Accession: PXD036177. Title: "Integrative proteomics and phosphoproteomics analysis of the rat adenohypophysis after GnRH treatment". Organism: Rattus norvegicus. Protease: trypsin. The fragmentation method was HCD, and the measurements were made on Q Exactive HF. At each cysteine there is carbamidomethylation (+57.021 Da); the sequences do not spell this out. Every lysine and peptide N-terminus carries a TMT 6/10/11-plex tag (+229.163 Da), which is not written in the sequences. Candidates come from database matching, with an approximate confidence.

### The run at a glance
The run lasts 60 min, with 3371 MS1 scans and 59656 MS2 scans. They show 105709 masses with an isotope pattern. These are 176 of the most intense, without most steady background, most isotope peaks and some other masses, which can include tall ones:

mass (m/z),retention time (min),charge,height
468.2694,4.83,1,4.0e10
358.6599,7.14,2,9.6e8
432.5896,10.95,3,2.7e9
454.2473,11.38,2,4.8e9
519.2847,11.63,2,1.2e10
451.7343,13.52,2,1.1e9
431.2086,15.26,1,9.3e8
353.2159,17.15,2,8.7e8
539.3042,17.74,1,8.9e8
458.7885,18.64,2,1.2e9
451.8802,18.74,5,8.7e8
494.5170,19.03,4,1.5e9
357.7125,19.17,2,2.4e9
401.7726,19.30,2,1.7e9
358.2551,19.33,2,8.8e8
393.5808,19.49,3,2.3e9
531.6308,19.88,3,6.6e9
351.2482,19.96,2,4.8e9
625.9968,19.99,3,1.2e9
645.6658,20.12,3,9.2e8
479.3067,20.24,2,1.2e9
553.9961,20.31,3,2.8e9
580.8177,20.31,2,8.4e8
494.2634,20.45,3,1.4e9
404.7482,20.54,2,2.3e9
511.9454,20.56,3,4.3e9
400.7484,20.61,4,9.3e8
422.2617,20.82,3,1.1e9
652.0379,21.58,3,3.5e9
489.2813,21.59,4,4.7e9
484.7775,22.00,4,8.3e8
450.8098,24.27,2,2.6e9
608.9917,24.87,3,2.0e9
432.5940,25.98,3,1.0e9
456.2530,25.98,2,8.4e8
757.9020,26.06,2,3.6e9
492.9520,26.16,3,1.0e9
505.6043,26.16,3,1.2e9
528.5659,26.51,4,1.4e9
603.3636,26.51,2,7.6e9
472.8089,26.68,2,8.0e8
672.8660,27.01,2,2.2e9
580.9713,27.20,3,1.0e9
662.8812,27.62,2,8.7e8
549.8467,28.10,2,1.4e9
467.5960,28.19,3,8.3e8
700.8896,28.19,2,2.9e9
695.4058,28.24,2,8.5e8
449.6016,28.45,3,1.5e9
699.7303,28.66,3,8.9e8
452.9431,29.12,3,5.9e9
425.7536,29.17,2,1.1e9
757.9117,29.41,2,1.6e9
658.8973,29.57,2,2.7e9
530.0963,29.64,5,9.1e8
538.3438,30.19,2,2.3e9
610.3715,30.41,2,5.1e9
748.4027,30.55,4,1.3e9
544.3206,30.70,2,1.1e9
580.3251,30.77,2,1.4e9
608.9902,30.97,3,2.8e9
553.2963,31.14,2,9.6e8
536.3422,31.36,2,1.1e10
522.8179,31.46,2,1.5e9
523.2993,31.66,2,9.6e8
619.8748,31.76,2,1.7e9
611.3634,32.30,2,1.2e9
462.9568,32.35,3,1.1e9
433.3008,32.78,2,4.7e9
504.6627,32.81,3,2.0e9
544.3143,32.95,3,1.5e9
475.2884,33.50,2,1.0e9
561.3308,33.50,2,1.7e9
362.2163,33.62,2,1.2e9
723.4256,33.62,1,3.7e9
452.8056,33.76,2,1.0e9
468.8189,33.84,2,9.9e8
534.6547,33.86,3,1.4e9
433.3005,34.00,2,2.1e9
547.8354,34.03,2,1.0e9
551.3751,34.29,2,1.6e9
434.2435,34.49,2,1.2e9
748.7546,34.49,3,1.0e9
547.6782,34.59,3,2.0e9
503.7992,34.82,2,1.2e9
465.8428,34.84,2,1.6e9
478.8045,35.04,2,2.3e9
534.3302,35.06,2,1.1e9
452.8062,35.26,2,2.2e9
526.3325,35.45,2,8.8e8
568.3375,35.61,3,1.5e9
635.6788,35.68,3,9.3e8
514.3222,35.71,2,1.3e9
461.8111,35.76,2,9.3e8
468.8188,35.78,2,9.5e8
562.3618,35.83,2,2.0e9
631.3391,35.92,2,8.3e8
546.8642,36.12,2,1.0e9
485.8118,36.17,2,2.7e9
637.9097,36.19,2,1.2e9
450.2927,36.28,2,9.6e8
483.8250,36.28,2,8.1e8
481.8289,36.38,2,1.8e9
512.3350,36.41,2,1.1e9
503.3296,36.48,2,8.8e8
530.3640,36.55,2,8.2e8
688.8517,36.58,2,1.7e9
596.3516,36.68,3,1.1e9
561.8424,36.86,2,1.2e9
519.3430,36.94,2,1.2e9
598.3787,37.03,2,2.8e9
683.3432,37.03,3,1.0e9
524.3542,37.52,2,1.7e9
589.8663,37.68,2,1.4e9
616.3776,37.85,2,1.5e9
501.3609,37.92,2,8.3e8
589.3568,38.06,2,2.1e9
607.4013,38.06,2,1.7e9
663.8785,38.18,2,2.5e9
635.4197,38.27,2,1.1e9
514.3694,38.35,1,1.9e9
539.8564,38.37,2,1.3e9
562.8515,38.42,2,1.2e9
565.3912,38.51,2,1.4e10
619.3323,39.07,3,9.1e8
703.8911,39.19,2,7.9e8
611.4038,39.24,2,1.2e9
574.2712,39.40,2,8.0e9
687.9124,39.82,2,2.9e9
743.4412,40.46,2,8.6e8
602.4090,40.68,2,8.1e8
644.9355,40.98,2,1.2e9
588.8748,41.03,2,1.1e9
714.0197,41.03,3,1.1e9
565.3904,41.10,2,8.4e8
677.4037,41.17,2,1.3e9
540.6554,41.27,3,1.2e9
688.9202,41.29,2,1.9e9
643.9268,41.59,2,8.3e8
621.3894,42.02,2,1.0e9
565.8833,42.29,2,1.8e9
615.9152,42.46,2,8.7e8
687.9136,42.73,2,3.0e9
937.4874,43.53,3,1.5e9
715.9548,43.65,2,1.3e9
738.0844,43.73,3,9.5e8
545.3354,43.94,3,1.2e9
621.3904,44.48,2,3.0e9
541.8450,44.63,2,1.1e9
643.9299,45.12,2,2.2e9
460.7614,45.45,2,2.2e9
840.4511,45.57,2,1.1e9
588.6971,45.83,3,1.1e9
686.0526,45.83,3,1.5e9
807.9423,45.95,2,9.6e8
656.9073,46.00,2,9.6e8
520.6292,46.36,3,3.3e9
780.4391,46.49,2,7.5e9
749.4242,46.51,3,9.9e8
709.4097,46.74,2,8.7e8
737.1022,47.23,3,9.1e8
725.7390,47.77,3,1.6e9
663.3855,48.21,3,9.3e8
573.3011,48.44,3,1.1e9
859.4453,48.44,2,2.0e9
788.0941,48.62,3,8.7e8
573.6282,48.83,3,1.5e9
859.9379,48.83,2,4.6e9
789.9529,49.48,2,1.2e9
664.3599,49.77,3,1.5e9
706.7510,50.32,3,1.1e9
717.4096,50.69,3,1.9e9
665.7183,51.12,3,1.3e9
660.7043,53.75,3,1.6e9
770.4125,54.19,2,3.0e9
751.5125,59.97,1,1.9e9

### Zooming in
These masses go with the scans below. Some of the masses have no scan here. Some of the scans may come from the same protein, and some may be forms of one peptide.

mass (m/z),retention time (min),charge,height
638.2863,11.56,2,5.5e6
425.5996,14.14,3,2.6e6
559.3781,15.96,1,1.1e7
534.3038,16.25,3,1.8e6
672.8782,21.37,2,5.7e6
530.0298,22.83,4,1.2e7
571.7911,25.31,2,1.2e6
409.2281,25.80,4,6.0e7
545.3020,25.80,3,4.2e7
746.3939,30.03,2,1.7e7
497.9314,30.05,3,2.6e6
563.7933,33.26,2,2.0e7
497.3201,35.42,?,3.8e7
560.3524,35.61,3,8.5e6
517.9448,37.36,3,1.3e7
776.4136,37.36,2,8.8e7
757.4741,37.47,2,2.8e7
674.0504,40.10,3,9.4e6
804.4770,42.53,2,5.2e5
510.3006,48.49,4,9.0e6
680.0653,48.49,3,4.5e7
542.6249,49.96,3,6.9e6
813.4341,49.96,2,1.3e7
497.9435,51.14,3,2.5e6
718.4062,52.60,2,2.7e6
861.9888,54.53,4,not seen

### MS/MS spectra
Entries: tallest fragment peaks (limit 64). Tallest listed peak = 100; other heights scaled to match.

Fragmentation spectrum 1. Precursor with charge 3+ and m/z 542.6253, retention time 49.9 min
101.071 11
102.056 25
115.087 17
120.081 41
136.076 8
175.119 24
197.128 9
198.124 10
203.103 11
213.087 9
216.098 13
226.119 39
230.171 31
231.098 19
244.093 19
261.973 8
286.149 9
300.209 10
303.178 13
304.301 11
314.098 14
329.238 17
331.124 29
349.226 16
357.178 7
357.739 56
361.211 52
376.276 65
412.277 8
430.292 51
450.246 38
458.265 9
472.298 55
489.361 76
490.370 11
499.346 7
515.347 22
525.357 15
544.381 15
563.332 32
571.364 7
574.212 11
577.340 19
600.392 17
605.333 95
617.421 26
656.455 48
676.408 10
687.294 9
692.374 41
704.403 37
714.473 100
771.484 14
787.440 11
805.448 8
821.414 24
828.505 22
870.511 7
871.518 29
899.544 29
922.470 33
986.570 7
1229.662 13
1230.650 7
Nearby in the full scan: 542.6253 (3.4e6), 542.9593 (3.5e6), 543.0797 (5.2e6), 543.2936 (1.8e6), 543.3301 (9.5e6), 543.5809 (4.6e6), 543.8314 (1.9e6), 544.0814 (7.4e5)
Fragment assignments: y1 +R (175.119) | y2 +Q (303.178) | y3 +F (450.246) | y4 +L (563.332) | y5 +E (692.374) | y6 +E (821.414) | y7 +T (922.470) | b1 +M (361.211) | b2 +P (458.265) | b3 +F (605.333) | b4 +V (704.403) | b5 +T (805.448) | y2-NH3 (286.149) | b5-H2O (787.440) | a3 (577.340) | a4 (676.408) | Q immonium (101.071) | E immonium (102.056) | F immonium (120.081) | intact tag (230.171)
Sequence: MPFVTEELFQR
Posterior probability: 0.99
Source protein: Valine--tRNA ligase (Vars1, Q04462)

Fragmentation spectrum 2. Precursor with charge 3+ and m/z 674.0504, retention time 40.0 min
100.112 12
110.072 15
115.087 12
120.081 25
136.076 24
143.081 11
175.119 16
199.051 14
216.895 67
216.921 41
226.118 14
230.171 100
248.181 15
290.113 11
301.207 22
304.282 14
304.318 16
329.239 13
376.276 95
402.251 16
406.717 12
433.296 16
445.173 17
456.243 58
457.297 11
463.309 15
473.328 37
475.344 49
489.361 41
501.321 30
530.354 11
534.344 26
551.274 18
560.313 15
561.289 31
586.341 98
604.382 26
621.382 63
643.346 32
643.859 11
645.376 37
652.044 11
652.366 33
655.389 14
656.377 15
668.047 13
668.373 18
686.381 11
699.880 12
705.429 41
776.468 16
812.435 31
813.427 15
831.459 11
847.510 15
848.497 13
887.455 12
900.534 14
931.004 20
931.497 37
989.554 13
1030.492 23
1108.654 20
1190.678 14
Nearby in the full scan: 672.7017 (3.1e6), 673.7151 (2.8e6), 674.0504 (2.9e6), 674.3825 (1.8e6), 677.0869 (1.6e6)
Fragment assignments: y1 +K (376.276) | y2 +S (463.309) | y3 +A (534.344) | y4 +S (621.382) | y6 +NI (848.497) | y8 +FL (1108.654) | b6(2+) (456.243) | b9(2+) +FLN (643.346) | b10(2+) +I (699.880) | y10-NH3(2+) (652.366) | b13-H2O(2+) (813.427) | prec-NH3(3+) (668.047) | F immonium (120.081) | intact tag (230.171)
Sequence: ESRPPDFLNISASK picked at isotope +1
Posterior probability: 0.99
Source protein: BBX high mobility group box domain containing (Bbx, A0A8I5ZRG6)

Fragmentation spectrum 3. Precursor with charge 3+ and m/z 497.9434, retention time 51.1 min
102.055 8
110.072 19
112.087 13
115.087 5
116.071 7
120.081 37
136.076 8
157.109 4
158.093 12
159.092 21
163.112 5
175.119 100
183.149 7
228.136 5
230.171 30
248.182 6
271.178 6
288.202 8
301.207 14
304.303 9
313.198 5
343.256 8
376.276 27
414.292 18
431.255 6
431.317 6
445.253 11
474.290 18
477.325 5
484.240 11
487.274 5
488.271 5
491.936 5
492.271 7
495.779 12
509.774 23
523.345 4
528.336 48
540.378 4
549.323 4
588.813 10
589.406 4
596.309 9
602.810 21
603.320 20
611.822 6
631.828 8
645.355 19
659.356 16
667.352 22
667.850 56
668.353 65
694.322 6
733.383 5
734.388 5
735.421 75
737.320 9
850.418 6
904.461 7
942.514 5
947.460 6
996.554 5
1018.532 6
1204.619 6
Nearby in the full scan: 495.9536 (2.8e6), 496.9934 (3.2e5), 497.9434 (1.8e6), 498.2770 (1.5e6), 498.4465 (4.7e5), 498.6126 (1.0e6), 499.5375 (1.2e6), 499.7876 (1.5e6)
Fragment assignments: y1 +R (175.119) | y2 +L (288.202) | y3 +W (474.290) | y4 +E (603.320) | y9(2+) (596.309) | b1 +A (301.207) | b2 +L (414.292) | b3 +N (528.336) | b7 (1018.532) | b8 +W (1204.619) | y1-H2O (157.109) | y1-NH3 (158.093) | y2-NH3 (271.178) | y5-NH3 (737.320) | y6-NH3 (850.418) | y7-NH3 (947.460) | prec-H2O(3+) (491.936) | prec-NH3(3+) (492.271) | E immonium (102.055) | R-NH3 immonium (112.087) | W immonium (159.092) | intact tag (230.171)
Sequence: ALNPLEEWLR, carrying a sodium ion in place of a proton (+21.982 Da) at an undetermined site
Posterior probability: 0.90
Source protein: Valine--tRNA ligase (Vars1, Q04462)

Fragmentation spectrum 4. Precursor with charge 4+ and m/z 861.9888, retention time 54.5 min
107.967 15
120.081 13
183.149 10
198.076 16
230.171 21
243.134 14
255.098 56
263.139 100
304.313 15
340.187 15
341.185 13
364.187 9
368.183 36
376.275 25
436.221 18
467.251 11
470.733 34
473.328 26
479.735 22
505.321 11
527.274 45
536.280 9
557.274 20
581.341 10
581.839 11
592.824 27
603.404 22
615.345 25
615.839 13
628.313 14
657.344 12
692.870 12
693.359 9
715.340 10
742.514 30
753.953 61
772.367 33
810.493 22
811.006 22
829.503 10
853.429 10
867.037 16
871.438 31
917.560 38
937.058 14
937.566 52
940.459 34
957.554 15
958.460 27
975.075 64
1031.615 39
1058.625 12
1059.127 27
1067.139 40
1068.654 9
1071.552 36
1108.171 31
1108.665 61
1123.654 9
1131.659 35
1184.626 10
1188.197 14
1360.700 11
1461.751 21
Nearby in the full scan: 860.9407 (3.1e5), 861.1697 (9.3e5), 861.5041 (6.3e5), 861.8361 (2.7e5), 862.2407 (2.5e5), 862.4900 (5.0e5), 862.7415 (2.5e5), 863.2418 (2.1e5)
Fragment assignments: none made
Sequence: unassigned

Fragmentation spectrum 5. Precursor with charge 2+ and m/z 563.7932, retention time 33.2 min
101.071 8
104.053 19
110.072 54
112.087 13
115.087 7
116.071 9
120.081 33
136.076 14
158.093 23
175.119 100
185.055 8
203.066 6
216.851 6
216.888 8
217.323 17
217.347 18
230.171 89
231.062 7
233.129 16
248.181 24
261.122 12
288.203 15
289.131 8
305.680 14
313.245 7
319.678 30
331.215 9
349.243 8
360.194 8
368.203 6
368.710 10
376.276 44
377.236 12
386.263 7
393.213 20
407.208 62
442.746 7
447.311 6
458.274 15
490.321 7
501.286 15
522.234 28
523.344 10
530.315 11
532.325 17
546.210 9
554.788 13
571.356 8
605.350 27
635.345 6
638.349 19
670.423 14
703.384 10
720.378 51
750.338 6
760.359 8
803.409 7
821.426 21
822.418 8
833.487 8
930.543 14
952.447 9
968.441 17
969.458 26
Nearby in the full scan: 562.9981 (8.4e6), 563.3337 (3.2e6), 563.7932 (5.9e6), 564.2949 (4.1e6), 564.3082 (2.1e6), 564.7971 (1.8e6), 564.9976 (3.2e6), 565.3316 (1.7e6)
Fragment assignments: y1 +R (175.119) | y3 +TM (407.208) | y4 +D (522.234) | y6 +ID (750.338) | b1 +F (377.236) | b2 +I (490.321) | b3 +D (605.350) | b4 +D (720.378) | b5 +T (821.426) | y1-NH3 (158.093) | y2-NH3 (289.131) | b5-H2O (803.409) | a1 (349.243) | prec-H2O(2+) (554.788) | M immonium (104.053) | R-NH3 immonium (112.087) | F immonium (120.081) | intact tag (230.171)
Sequence: FIDDTMR
Posterior probability: 0.99
Source protein: 1-phosphatidylinositol 4,5-bisphosphate phosphodiesterase gamma-2 (Plcg2, P24135)

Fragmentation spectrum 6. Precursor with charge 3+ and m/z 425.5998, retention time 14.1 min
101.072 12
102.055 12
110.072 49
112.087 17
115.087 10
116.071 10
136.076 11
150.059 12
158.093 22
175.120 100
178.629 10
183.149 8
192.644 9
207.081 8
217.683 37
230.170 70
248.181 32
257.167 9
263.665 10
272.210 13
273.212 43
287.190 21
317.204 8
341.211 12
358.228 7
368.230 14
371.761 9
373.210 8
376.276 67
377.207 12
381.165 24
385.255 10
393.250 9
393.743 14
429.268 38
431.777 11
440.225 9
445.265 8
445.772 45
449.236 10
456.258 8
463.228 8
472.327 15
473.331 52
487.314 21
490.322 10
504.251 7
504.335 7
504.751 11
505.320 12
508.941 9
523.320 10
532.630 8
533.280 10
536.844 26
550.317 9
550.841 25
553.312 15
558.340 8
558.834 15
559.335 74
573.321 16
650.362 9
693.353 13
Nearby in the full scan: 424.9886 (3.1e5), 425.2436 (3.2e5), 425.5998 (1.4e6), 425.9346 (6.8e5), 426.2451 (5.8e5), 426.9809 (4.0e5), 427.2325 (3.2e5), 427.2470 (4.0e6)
Fragment assignments: y1 +R (175.120) | y3 +PL (385.255) | y4(2+) +K (371.761) | b1 +S (317.204) | b3 +SE (533.280) | b4(2+) +K (445.772) | b6(2+) +PL (550.841) | y1-NH3 (158.093) | y3-NH3 (368.230) | E immonium (102.055) | R-NH3 immonium (112.087) | intact tag (230.170)
Sequence: SSEKPLR
Posterior probability: 0.95
Source protein: Telomere-associated protein RIF1 (Rif1, A0A8I6AHX2)

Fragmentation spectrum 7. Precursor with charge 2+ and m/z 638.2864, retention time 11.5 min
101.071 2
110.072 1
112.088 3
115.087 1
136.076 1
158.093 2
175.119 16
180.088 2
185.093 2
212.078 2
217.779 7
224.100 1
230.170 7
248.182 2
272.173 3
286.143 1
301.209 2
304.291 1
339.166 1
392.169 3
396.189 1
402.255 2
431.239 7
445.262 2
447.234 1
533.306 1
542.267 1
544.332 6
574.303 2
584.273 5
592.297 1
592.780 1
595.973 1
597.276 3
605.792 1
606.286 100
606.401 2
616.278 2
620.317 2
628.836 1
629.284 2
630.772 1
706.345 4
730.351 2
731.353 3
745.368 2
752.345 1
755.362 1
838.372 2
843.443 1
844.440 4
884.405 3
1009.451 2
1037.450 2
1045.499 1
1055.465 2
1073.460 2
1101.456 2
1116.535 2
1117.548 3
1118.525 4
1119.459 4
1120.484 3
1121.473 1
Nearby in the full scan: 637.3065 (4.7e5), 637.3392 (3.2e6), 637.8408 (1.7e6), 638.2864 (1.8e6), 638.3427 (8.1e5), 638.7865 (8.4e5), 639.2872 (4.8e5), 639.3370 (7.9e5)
Fragment assignments: y1 +R (175.119) | y3 +GC (392.169) | b3 +TCT (592.297) | b4 +Y (755.362) | b5 +E (884.405) | b7 +GC (1101.456) | y1-NH3 (158.093) | a7 (1073.460) | prec-H2O(2+) (629.284) | R-NH3 immonium (112.088) | Y immonium (136.076) | intact tag (230.170)
Sequence: TCTYEGCR
Posterior probability: 0.90
Source protein: Similar to regulatory factor X-associated protein (LOC499617, A6JVD9)

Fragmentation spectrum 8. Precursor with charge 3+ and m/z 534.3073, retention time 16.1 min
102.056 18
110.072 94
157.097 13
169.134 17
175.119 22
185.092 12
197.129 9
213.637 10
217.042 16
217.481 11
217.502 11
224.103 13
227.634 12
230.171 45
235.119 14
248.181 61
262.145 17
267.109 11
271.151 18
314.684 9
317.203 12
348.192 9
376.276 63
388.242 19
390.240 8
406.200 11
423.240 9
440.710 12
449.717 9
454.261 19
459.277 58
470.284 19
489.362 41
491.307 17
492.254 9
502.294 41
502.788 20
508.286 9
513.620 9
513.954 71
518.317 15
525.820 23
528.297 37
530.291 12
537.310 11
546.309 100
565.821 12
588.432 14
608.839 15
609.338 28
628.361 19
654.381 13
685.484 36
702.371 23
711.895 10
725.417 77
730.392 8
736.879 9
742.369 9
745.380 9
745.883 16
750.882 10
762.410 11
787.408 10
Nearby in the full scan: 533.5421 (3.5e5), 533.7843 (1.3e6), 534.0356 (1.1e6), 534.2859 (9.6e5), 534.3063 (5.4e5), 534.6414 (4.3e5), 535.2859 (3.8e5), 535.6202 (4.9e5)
Fragment assignments: y1 +K (376.276) | y2 +I (489.362) | y3 +V (588.432) | y4 +P (685.484) | b1 +S (317.203) | b2 +H (454.261) | b2(2+) (227.634) | b3(2+) +S (271.151) | b5 +SN (742.369) | y9-NH3(2+) (565.821) | b3-H2O(2+) (262.145) | b6-H2O(2+) (406.200) | b7-H2O(2+) (449.717) | H immonium (110.072) | intact tag (230.171)
Sequence: SHSSNSSPVIK
Posterior probability: 0.99
Source protein: Telomere-associated protein RIF1 (Rif1, A0A8I6AHX2)

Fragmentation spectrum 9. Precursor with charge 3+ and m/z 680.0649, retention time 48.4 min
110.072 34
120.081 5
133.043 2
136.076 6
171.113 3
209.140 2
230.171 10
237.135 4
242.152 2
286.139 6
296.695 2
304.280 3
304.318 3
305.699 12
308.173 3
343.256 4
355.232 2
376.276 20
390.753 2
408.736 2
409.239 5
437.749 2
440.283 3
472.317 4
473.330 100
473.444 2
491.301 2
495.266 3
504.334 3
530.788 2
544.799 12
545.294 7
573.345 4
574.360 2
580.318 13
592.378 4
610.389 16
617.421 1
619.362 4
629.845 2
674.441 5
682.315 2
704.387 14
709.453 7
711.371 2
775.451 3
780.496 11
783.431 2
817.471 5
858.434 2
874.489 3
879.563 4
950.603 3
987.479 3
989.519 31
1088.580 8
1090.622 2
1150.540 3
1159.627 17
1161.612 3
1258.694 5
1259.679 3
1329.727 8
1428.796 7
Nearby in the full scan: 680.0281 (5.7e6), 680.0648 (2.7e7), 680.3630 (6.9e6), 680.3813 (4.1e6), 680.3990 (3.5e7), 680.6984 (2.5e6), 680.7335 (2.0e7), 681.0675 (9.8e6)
Fragment assignments: y1 +K (376.276) | y2 +P (473.330) | y3 +H (610.389) | y3(2+) (305.699) | y4 +V (709.453) | y4(2+) (355.232) | y5 +A (780.496) | y5(2+) (390.753) | y6 +V (879.563) | y6(2+) (440.283) | y7 +A (950.603) | b1 +I (343.256) | b3 +ET (573.345) | b4 +M (704.387) | b5 +L (817.471) | b6 +G (874.489) | b7 +D (989.519) | b8 +V (1088.580) | b9 +A (1159.627) | b10 +V (1258.694) | b11 +A (1329.727) | b12 +V (1428.796) | b13(2+) +H (783.431) | y3-H2O (592.378) | int. LG (171.113) | int. VH-CO (209.140) | int. VH (237.135) | int. AVA (242.152) | int. LGD (286.139) | int. AVH (308.173) | H immonium (110.072) | intact tag (230.171)
Sequence: IETMLGDVAVAVHPK
Posterior probability: 0.99
Source protein: Valine--tRNA ligase (Vars1, Q04462)

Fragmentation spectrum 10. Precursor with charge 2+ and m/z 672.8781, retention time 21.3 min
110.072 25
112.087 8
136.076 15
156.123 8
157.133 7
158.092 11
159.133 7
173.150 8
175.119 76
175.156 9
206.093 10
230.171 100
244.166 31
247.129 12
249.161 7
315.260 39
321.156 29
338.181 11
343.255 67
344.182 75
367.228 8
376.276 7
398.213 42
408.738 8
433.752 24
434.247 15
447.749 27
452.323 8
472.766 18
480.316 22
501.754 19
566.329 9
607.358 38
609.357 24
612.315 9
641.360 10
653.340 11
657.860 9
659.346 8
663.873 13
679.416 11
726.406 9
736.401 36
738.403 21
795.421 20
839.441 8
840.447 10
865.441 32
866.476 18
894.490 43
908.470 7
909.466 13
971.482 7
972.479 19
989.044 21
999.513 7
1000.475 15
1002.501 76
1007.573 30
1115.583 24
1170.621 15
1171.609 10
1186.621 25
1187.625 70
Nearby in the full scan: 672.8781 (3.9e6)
Fragment assignments: y1 +R (175.119) | y2 +Y (338.181) | y5 +GVI (607.358) | y6 +E (736.401) | y7 +E (865.441) | y8 +H (1002.501) | y8(2+) (501.754) | b1 +L (343.255) | b2 +H (480.316) | b3 +E (609.357) | b4 +E (738.403) | b5 +G (795.421) | b5(2+) (398.213) | b6 +V (894.490) | b6(2+) (447.749) | b7 +I (1007.573) | y1-NH3 (158.092) | y2-NH3 (321.156) | a1 (315.260) | a2 (452.323) | prec-H2O(2+) (663.873) | H immonium (110.072) | R-NH3 immonium (112.087) | Y immonium (136.076) | intact tag (230.171)
Sequence: LHEEGVIYR
Posterior probability: 0.99
Source protein: Valine--tRNA ligase (Vars1, Q04462)

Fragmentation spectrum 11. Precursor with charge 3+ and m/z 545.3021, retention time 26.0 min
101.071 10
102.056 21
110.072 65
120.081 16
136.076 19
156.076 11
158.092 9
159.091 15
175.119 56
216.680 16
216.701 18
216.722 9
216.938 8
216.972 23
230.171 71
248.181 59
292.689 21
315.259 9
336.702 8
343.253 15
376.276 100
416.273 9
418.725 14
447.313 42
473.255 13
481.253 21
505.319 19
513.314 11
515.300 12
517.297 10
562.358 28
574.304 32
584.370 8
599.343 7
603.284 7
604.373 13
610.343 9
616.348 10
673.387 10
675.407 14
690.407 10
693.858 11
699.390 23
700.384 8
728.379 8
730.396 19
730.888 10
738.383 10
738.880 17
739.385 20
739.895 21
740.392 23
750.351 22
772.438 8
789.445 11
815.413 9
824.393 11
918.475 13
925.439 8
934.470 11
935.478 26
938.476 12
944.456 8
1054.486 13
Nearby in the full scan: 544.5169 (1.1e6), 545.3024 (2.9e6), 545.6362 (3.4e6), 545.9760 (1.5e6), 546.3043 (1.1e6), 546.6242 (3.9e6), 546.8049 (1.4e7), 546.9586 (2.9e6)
Fragment assignments: y1 +K (376.276) | y3 +SM(+15.99) (610.343) | y4 +E (739.385) | y5(2+) +P (418.725) | b2 +SV (416.273) | b5 +PGE (699.390) | y5-CH4SO (772.438) | y6-NH3 (918.475) | E immonium (102.056) | intact tag (230.171)
Sequence: SVPGEVPESM(+15.99)K
Posterior probability: 0.99
Source protein: BBX high mobility group box domain containing (Bbx, A0A8I5ZRG6)

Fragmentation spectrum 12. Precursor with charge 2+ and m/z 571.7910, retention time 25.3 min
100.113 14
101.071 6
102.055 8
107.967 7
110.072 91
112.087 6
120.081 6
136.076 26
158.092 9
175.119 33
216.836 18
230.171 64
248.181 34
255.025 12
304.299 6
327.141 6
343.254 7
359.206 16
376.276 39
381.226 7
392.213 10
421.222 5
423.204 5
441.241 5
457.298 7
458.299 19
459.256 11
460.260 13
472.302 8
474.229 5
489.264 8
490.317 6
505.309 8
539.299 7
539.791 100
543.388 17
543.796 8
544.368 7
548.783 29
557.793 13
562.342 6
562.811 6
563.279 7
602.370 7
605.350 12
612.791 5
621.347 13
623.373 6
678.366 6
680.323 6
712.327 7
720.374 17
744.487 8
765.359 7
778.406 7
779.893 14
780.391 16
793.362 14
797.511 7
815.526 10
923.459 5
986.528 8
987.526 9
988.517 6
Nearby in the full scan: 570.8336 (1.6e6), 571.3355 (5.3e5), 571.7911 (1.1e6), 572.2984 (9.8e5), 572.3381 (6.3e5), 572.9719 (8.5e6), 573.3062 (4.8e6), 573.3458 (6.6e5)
Relative to scan 5, the neutral mass is about 16.00 Da heavier. Recurring here: scan 5's b2, b3, b4 and y1. Moved by the same mass: scan 5's y3 to 423.204.
Fragment assignments: y1 +R (175.119) | y3 +TM(+15.99) (423.204) | b2 +FI (490.317) | b3 +D (605.350) | b4 +D (720.374) | y1-NH3 (158.092) | y3-CH4SO (359.206) | y4-CH4SO (474.229) | prec-CH4SO(2+) (539.791) | prec-NH3(2+) (563.279) | R-NH3 immonium (112.087) | F immonium (120.081) | intact tag (230.171)
Sequence: FIDDTM(+15.99)R
Posterior probability: 0.90
Source protein: 1-phosphatidylinositol 4,5-bisphosphate phosphodiesterase gamma-2 (Plcg2, P24135)

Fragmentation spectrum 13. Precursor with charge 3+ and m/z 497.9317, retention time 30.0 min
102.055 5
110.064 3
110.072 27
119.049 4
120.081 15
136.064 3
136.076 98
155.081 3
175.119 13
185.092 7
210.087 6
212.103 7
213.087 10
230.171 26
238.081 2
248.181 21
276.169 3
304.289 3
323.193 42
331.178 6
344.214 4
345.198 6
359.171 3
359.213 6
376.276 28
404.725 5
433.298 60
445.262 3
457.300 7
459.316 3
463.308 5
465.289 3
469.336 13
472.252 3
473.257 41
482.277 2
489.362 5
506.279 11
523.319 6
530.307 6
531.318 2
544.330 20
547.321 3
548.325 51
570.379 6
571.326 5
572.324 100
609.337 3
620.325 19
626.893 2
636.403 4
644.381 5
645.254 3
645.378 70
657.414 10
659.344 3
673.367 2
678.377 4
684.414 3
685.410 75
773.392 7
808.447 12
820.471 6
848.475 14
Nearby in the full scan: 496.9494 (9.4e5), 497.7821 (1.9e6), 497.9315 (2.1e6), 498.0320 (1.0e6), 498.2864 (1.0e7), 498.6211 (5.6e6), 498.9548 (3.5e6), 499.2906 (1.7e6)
Fragment assignments: y1 +R (175.119) | y4 +NQL (530.307) | y5 +E (659.344) | y6 +N (773.392) | b1 +E (359.213) | b2 +F (506.279) | b3 +N (620.325) | E immonium (102.055) | F immonium (120.081) | intact tag (230.171)
Sequence: EFNVNENQLR
Posterior probability: 0.90
Source protein: 1-phosphatidylinositol 4,5-bisphosphate phosphodiesterase gamma-2 (Plcg2, P24135)
Further peaks fit a co-eluting peptide: DQVIYPDGK (3+, m/z 498.29): y1 (376.276) | y2 (433.298) | b2 (473.257) | y3 (548.325) | b3 (572.324) | y4 (645.378) | b4 (685.410) | y5 (808.447) | b5 (848.475)

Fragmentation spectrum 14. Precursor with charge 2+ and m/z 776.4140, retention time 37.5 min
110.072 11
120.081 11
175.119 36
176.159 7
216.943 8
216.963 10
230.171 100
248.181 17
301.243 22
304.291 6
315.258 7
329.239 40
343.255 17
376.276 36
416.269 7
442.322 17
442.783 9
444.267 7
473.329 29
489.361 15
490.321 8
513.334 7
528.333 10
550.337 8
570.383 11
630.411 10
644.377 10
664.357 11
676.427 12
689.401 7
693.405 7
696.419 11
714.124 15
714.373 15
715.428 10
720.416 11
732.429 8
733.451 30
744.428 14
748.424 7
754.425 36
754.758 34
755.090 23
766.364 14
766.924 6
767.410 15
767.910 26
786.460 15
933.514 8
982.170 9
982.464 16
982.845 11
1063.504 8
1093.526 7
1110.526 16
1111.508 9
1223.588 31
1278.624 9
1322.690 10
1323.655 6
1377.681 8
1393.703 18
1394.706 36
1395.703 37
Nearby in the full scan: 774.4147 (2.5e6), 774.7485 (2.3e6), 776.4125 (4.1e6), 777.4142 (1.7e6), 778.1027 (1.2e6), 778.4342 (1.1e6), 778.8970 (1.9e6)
Fragment assignments: y1 +R (175.119) | y6 (766.364) | y10 (1223.588) | b1 +V (329.239) | b2 +L (442.322) | b3 +Q (570.383) | b5 +SE (786.460) | b6 +F (933.514) | b9 +CNA (1278.624) | b10 +V (1377.681) | a1 (301.243) | prec-H2O(2+) (767.410) | prec-NH3(2+) (767.910) | F immonium (120.081) | intact tag (230.171)
Sequence: VLQSEFCNAVR
Posterior probability: 0.99
Source protein: Protein lin-7 homolog C (Lin7c, Q792I0)

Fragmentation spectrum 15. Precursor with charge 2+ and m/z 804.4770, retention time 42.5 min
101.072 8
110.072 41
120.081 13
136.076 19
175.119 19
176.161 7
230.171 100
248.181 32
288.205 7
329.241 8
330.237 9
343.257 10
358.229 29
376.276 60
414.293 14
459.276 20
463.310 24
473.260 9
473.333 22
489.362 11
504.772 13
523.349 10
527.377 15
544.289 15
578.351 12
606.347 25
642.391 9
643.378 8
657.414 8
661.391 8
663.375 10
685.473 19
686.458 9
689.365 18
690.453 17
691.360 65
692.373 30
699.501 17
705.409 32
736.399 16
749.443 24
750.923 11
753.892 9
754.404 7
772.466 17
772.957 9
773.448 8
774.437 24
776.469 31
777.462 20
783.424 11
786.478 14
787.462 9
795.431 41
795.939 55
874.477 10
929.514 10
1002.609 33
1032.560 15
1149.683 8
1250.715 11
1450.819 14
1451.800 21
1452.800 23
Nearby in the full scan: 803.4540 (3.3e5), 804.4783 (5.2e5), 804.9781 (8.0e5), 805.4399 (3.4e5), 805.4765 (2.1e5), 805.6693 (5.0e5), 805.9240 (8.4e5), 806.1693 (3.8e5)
Fragment assignments: y1 +K (376.276) | y2 +S (463.310) | y7 (1002.609) | y8 +F (1149.683) | y9 +T (1250.715) | b1 +Q (358.229) | b2 +T (459.276) | b3 +F (606.347) | a1 (330.237) | a3 (578.351) | Q immonium (101.072) | F immonium (120.081) | intact tag (230.171)
Sequence: QTFPTELVSK
Posterior probability: 0.95
Source protein: Telomere-associated protein RIF1 (Rif1, A0A8I6AHX2)

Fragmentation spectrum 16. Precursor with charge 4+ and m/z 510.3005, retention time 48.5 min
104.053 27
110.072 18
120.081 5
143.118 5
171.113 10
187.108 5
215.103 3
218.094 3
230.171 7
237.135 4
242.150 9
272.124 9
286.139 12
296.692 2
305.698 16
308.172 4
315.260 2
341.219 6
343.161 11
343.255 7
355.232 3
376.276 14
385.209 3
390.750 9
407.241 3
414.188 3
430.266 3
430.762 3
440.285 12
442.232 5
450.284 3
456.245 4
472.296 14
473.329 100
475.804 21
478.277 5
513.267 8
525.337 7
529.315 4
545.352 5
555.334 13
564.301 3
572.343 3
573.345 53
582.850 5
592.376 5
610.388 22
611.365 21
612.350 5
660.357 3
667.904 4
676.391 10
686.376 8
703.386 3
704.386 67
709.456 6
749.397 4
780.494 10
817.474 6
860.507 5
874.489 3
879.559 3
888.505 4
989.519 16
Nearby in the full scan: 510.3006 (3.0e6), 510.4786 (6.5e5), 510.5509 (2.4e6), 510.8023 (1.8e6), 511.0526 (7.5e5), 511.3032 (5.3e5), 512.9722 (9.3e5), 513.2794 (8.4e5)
Same neutral mass as scan 9, at another charge and at about the same time. Recurring here: scan 9's y3, y3(2+), y4, y4(2+), y5, y5(2+), y6 and y6(2+).
Fragment assignments: y1 +K (376.276) | y2 +P (473.329) | y3 +H (610.388) | y3(2+) (305.698) | y4 +V (709.456) | y4(2+) (355.232) | y5 +A (780.494) | y5(2+) (390.750) | y6 +V (879.559) | y6(2+) (440.285) | y7(2+) +A (475.804) | y8(2+) +V (525.337) | y9(2+) +D (582.850) | y10(2+) +G (611.365) | y11(2+) +L (667.904) | b1 +I (343.255) | b2 +E (472.296) | b3 +T (573.345) | b4 +M (704.386) | b5 +L (817.474) | b6 +G (874.489) | b7 +D (989.519) | y3-H2O (592.376) | b3-H2O (555.334) | b4-H2O (686.376) | a1 (315.260) | a3 (545.352) | a4 (676.391) | int. LG-CO (143.118) | int. LG (171.113) | int. DV-CO (187.108) | int. DV (215.103) | int. VH (237.135) | int. AVA (242.150) | int. GDV (272.124) | int. LGD (286.139) | int. AVH (308.172) | int. VAVA (341.219) | int. GDVA (343.161) | int. LGDV (385.209) | int. VAVH (407.241) | M immonium (104.053) | H immonium (110.072) | intact tag (230.171)
Sequence: IETMLGDVAVAVHPK
Posterior probability: 0.99
Source protein: Valine--tRNA ligase (Vars1, Q04462)

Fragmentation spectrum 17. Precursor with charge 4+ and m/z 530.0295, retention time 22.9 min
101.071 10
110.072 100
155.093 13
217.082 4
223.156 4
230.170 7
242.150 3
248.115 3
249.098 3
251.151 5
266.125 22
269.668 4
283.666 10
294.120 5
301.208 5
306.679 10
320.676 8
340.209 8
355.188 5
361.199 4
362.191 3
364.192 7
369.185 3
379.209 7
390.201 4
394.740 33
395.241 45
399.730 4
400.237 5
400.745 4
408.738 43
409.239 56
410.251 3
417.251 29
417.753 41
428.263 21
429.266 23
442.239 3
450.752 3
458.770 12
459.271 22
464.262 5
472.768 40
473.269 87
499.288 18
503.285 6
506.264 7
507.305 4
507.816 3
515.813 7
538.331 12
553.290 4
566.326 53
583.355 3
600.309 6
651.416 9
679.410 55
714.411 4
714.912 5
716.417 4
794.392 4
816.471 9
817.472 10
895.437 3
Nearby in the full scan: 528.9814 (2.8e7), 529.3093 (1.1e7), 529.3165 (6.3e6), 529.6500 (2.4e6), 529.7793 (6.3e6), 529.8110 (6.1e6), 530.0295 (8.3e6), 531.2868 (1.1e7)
Fragment assignments: none made
Sequence: unidentified

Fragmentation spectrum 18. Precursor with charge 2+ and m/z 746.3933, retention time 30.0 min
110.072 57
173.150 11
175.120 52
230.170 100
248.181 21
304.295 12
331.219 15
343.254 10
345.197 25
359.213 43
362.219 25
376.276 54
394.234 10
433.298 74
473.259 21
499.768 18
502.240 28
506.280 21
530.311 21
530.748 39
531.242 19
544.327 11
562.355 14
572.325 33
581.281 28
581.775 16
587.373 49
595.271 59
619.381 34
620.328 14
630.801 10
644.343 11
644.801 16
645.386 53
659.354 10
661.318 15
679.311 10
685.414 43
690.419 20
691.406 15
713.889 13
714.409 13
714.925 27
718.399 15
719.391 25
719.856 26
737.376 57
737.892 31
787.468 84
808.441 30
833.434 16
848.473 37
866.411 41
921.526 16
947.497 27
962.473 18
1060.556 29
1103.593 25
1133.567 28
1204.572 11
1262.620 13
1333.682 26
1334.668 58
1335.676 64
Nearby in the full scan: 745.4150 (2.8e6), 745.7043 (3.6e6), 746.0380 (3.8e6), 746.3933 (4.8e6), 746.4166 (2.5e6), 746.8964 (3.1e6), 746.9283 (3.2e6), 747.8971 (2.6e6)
Same neutral mass as scan 13, in a different charge state and at about the same time. The peaks in common include that scan's b1, b2, b3, y1, y4 and y5.
Fragment assignments: y1 +R (175.120) | y4 +NQL (530.311) | y5 +E (659.354) | y9 (1133.567) | b1 +E (359.213) | b2 +F (506.280) | b3 +N (620.328) | b4 +V (719.391) | b5 +N (833.434) | b6 +E (962.473) | b8 +NQ (1204.572) | a1 (331.219) | prec-H2O(2+) (737.376) | prec-NH3(2+) (737.892) | intact tag (230.170)
Sequence: EFNVNENQLR
Posterior probability: 0.99
Source protein: 1-phosphatidylinositol 4,5-bisphosphate phosphodiesterase gamma-2 (Plcg2, P24135)

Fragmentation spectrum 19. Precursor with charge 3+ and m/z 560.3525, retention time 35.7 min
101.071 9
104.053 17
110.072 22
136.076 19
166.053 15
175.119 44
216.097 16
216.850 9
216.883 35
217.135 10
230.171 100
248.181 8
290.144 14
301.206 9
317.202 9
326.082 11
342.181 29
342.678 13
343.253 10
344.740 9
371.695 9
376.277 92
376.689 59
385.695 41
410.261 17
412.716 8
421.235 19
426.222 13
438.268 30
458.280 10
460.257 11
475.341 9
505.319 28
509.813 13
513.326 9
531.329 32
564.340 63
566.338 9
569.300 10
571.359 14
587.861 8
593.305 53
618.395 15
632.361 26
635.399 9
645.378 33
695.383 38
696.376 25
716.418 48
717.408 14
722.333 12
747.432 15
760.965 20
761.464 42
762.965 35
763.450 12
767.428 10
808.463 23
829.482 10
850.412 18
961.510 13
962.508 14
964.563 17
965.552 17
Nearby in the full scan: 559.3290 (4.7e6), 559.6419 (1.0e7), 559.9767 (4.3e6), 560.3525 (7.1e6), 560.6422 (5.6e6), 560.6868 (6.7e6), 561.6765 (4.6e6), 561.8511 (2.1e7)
Fragment assignments: y1 +K (376.277) | y2 +E (505.319) | y3 +L (618.395) | y4 +E (747.432) | b2(2+) +KT (344.740) | b3(2+) +M (410.261) | b5(2+) +LE (531.329) | b6(2+) +L (587.861) | M immonium (104.053) | intact tag (230.171)
Sequence: KTMLELEK
Posterior probability: 0.99
Source protein: Secernin-1 (Scrn1, Q6AY84)

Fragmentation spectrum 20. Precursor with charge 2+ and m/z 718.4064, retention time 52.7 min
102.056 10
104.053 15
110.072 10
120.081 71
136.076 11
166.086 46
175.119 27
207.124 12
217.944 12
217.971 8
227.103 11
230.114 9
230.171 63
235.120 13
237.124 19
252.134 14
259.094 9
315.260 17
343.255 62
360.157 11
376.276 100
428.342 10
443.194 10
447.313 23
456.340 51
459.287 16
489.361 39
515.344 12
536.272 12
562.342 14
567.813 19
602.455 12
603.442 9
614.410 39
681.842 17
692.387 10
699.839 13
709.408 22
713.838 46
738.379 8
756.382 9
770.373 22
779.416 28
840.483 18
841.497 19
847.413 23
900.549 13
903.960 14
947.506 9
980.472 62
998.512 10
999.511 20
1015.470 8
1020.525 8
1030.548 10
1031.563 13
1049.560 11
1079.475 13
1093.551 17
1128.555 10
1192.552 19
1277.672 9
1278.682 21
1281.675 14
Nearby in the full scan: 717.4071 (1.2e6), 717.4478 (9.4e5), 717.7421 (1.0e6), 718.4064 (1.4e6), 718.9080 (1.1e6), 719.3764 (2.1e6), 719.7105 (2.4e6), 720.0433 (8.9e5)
Fragment assignments: y1 +R (175.119) | y4 +MVM (536.272) | y8 (980.472) | y9 +I (1093.551) | b1 +L (343.255) | b2 +I (456.340) | b6 (900.549) | b7 +M (1031.563) | a1 (315.260) | a2 (428.342) | prec-H2O(2+) (709.408) | int. EMV (360.157) | E immonium (102.056) | M immonium (104.053) | F immonium (120.081) | intact tag (230.171)
Sequence: LIPAFEMVMR
Posterior probability: 0.95
Source protein: LIM domain only protein 3 (Lmo3, Q99MB5)

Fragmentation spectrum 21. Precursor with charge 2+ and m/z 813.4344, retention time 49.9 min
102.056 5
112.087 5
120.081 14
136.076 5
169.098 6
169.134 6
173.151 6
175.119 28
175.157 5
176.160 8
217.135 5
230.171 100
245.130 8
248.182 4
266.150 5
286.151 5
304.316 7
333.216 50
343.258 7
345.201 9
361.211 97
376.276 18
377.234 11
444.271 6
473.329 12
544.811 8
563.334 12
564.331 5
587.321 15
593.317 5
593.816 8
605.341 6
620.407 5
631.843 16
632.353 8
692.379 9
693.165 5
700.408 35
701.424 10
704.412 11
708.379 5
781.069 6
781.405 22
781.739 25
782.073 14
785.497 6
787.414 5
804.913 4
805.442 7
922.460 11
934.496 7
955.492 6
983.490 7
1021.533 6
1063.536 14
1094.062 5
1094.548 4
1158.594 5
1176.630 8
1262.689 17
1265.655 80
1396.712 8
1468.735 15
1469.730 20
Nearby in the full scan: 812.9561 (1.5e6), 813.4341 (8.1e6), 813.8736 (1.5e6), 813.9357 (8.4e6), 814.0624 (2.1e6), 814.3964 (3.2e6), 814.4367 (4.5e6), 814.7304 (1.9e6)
The same neutral mass as scan 1, at another charge and at about the same time. The peaks in common include that scan's b1, b3, b4, b5, y1, y4, y5 and y7.
Fragment assignments: y1 +R (175.119) | y4 +LFQ (563.334) | y5 +E (692.379) | y7 +TE (922.460) | y8 +V (1021.533) | y10 +PF (1265.655) | b1 +M (361.211) | b3 +PF (605.341) | b4 +V (704.412) | b5 +T (805.442) | b6 +E (934.496) | b7 +E (1063.536) | b8 +L (1176.630) | y2-NH3 (286.151) | b3-H2O (587.321) | b8-H2O (1158.594) | a1 (333.216) | prec-NH3(2+) (804.913) | int. PF-CO (217.135) | int. PF (245.130) | E immonium (102.056) | R-NH3 immonium (112.087) | F immonium (120.081) | intact tag (230.171)
Sequence: MPFVTEELFQR
Posterior probability: 0.99
Source protein: Valine--tRNA ligase (Vars1, Q04462)

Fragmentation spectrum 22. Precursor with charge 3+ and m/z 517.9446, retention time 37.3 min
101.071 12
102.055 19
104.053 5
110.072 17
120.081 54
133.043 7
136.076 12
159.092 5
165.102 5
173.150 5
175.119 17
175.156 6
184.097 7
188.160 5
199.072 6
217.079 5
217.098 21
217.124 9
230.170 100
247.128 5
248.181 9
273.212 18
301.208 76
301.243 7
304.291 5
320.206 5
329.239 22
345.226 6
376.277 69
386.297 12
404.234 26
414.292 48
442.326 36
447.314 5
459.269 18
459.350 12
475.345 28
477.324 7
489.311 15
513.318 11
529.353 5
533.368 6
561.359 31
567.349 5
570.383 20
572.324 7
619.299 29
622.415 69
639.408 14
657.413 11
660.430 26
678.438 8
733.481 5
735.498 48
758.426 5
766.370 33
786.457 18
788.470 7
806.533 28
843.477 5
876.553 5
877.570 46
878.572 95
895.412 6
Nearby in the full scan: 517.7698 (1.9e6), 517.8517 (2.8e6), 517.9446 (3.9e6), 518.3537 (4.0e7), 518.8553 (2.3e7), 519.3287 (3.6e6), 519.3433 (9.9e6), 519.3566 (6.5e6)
The same neutral mass as scan 14, at another charge and at about the same time. Recurring here: that scan's b1, b2, b3, b5, y1 and y6.
Fragment assignments: y1 +R (175.119) | y3 +AV (345.226) | y4 +N (459.269) | y5 +C (619.299) | y6 +F (766.370) | y7 +E (895.412) | b1 +V (329.239) | b2 +L (442.326) | b3 +Q (570.383) | b4 +S (657.413) | b5 +E (786.457) | b4-H2O (639.408) | a1 (301.243) | Q immonium (101.071) | E immonium (102.055) | F immonium (120.081) | C(cam) immonium (133.043) | intact tag (230.170)
Sequence: VLQSEFCNAVR
Posterior probability: 0.99
Source protein: Protein lin-7 homolog C (Lin7c, Q792I0)

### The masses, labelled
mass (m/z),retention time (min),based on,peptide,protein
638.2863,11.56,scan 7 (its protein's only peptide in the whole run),TCTYEGCR,Similar to regulatory factor X-associated protein (A6JVD9) (rests on one peptide)
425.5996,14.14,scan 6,SSEKPLR,Rif1
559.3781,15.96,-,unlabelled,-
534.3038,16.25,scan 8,SHSSNSSPVIK,Rif1
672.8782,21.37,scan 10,LHEEGVIYR,Vars1
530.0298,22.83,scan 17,unlabelled,-
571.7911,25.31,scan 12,FIDDTM(+15.99)R,Plcg2
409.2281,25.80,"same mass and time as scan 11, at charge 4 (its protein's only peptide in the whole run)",SVPGEVPESM(+15.99)K,Bbx (rests on one peptide)
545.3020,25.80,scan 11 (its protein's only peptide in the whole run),SVPGEVPESM(+15.99)K,Bbx (rests on one peptide)
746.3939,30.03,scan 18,EFNVNENQLR,Plcg2
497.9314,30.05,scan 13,EFNVNENQLR,Plcg2
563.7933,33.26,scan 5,FIDDTMR,Plcg2
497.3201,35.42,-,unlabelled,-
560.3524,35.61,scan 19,KTMLELEK,Scrn1
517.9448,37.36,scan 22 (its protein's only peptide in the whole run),VLQSEFCNAVR,Lin7c (rests on one peptide)
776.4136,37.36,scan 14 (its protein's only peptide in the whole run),VLQSEFCNAVR,Lin7c (rests on one peptide)
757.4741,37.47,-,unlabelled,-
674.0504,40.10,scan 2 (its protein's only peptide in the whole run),ESRPPDFLNISASK picked at isotope +1,Bbx (rests on one peptide)
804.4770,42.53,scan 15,QTFPTELVSK,Rif1
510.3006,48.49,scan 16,IETMLGDVAVAVHPK,Vars1
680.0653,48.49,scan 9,IETMLGDVAVAVHPK,Vars1
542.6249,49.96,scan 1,MPFVTEELFQR,Vars1
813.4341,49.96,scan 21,MPFVTEELFQR,Vars1
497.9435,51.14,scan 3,"ALNPLEEWLR, carrying a sodium ion in place of a proton (+21.982 Da) at an undetermined site",Vars1
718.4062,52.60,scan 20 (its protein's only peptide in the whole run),LIPAFEMVMR,Lmo3 (rests on one peptide)
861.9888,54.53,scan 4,unlabelled,-

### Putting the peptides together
- Scans 1, 3, 9, 10, 16 and 21: 4 peptides of Valine--tRNA ligase (Vars1, Q04462). These scans cover residues 138-147, 462-470, 538-552 and 1064-1074 of its 1264 residues.
- Scans 2 and 11: 2 peptides of BBX high mobility group box domain containing (Bbx, A0A8I5ZRG6). These scans cover residues 548-572 of its 1031 residues.
- Scans 5, 12, 13 and 18: 2 peptides of 1-phosphatidylinositol 4,5-bisphosphate phosphodiesterase gamma-2 (Plcg2, P24135). These scans cover residues 272-278 and 1234-1243 of its 1265 residues.
- Scans 6, 8 and 15: 3 peptides of Telomere-associated protein RIF1 (Rif1, A0A8I6AHX2). These scans cover residues 126-135, 1512-1518 and 2187-2197 of its 2430 residues.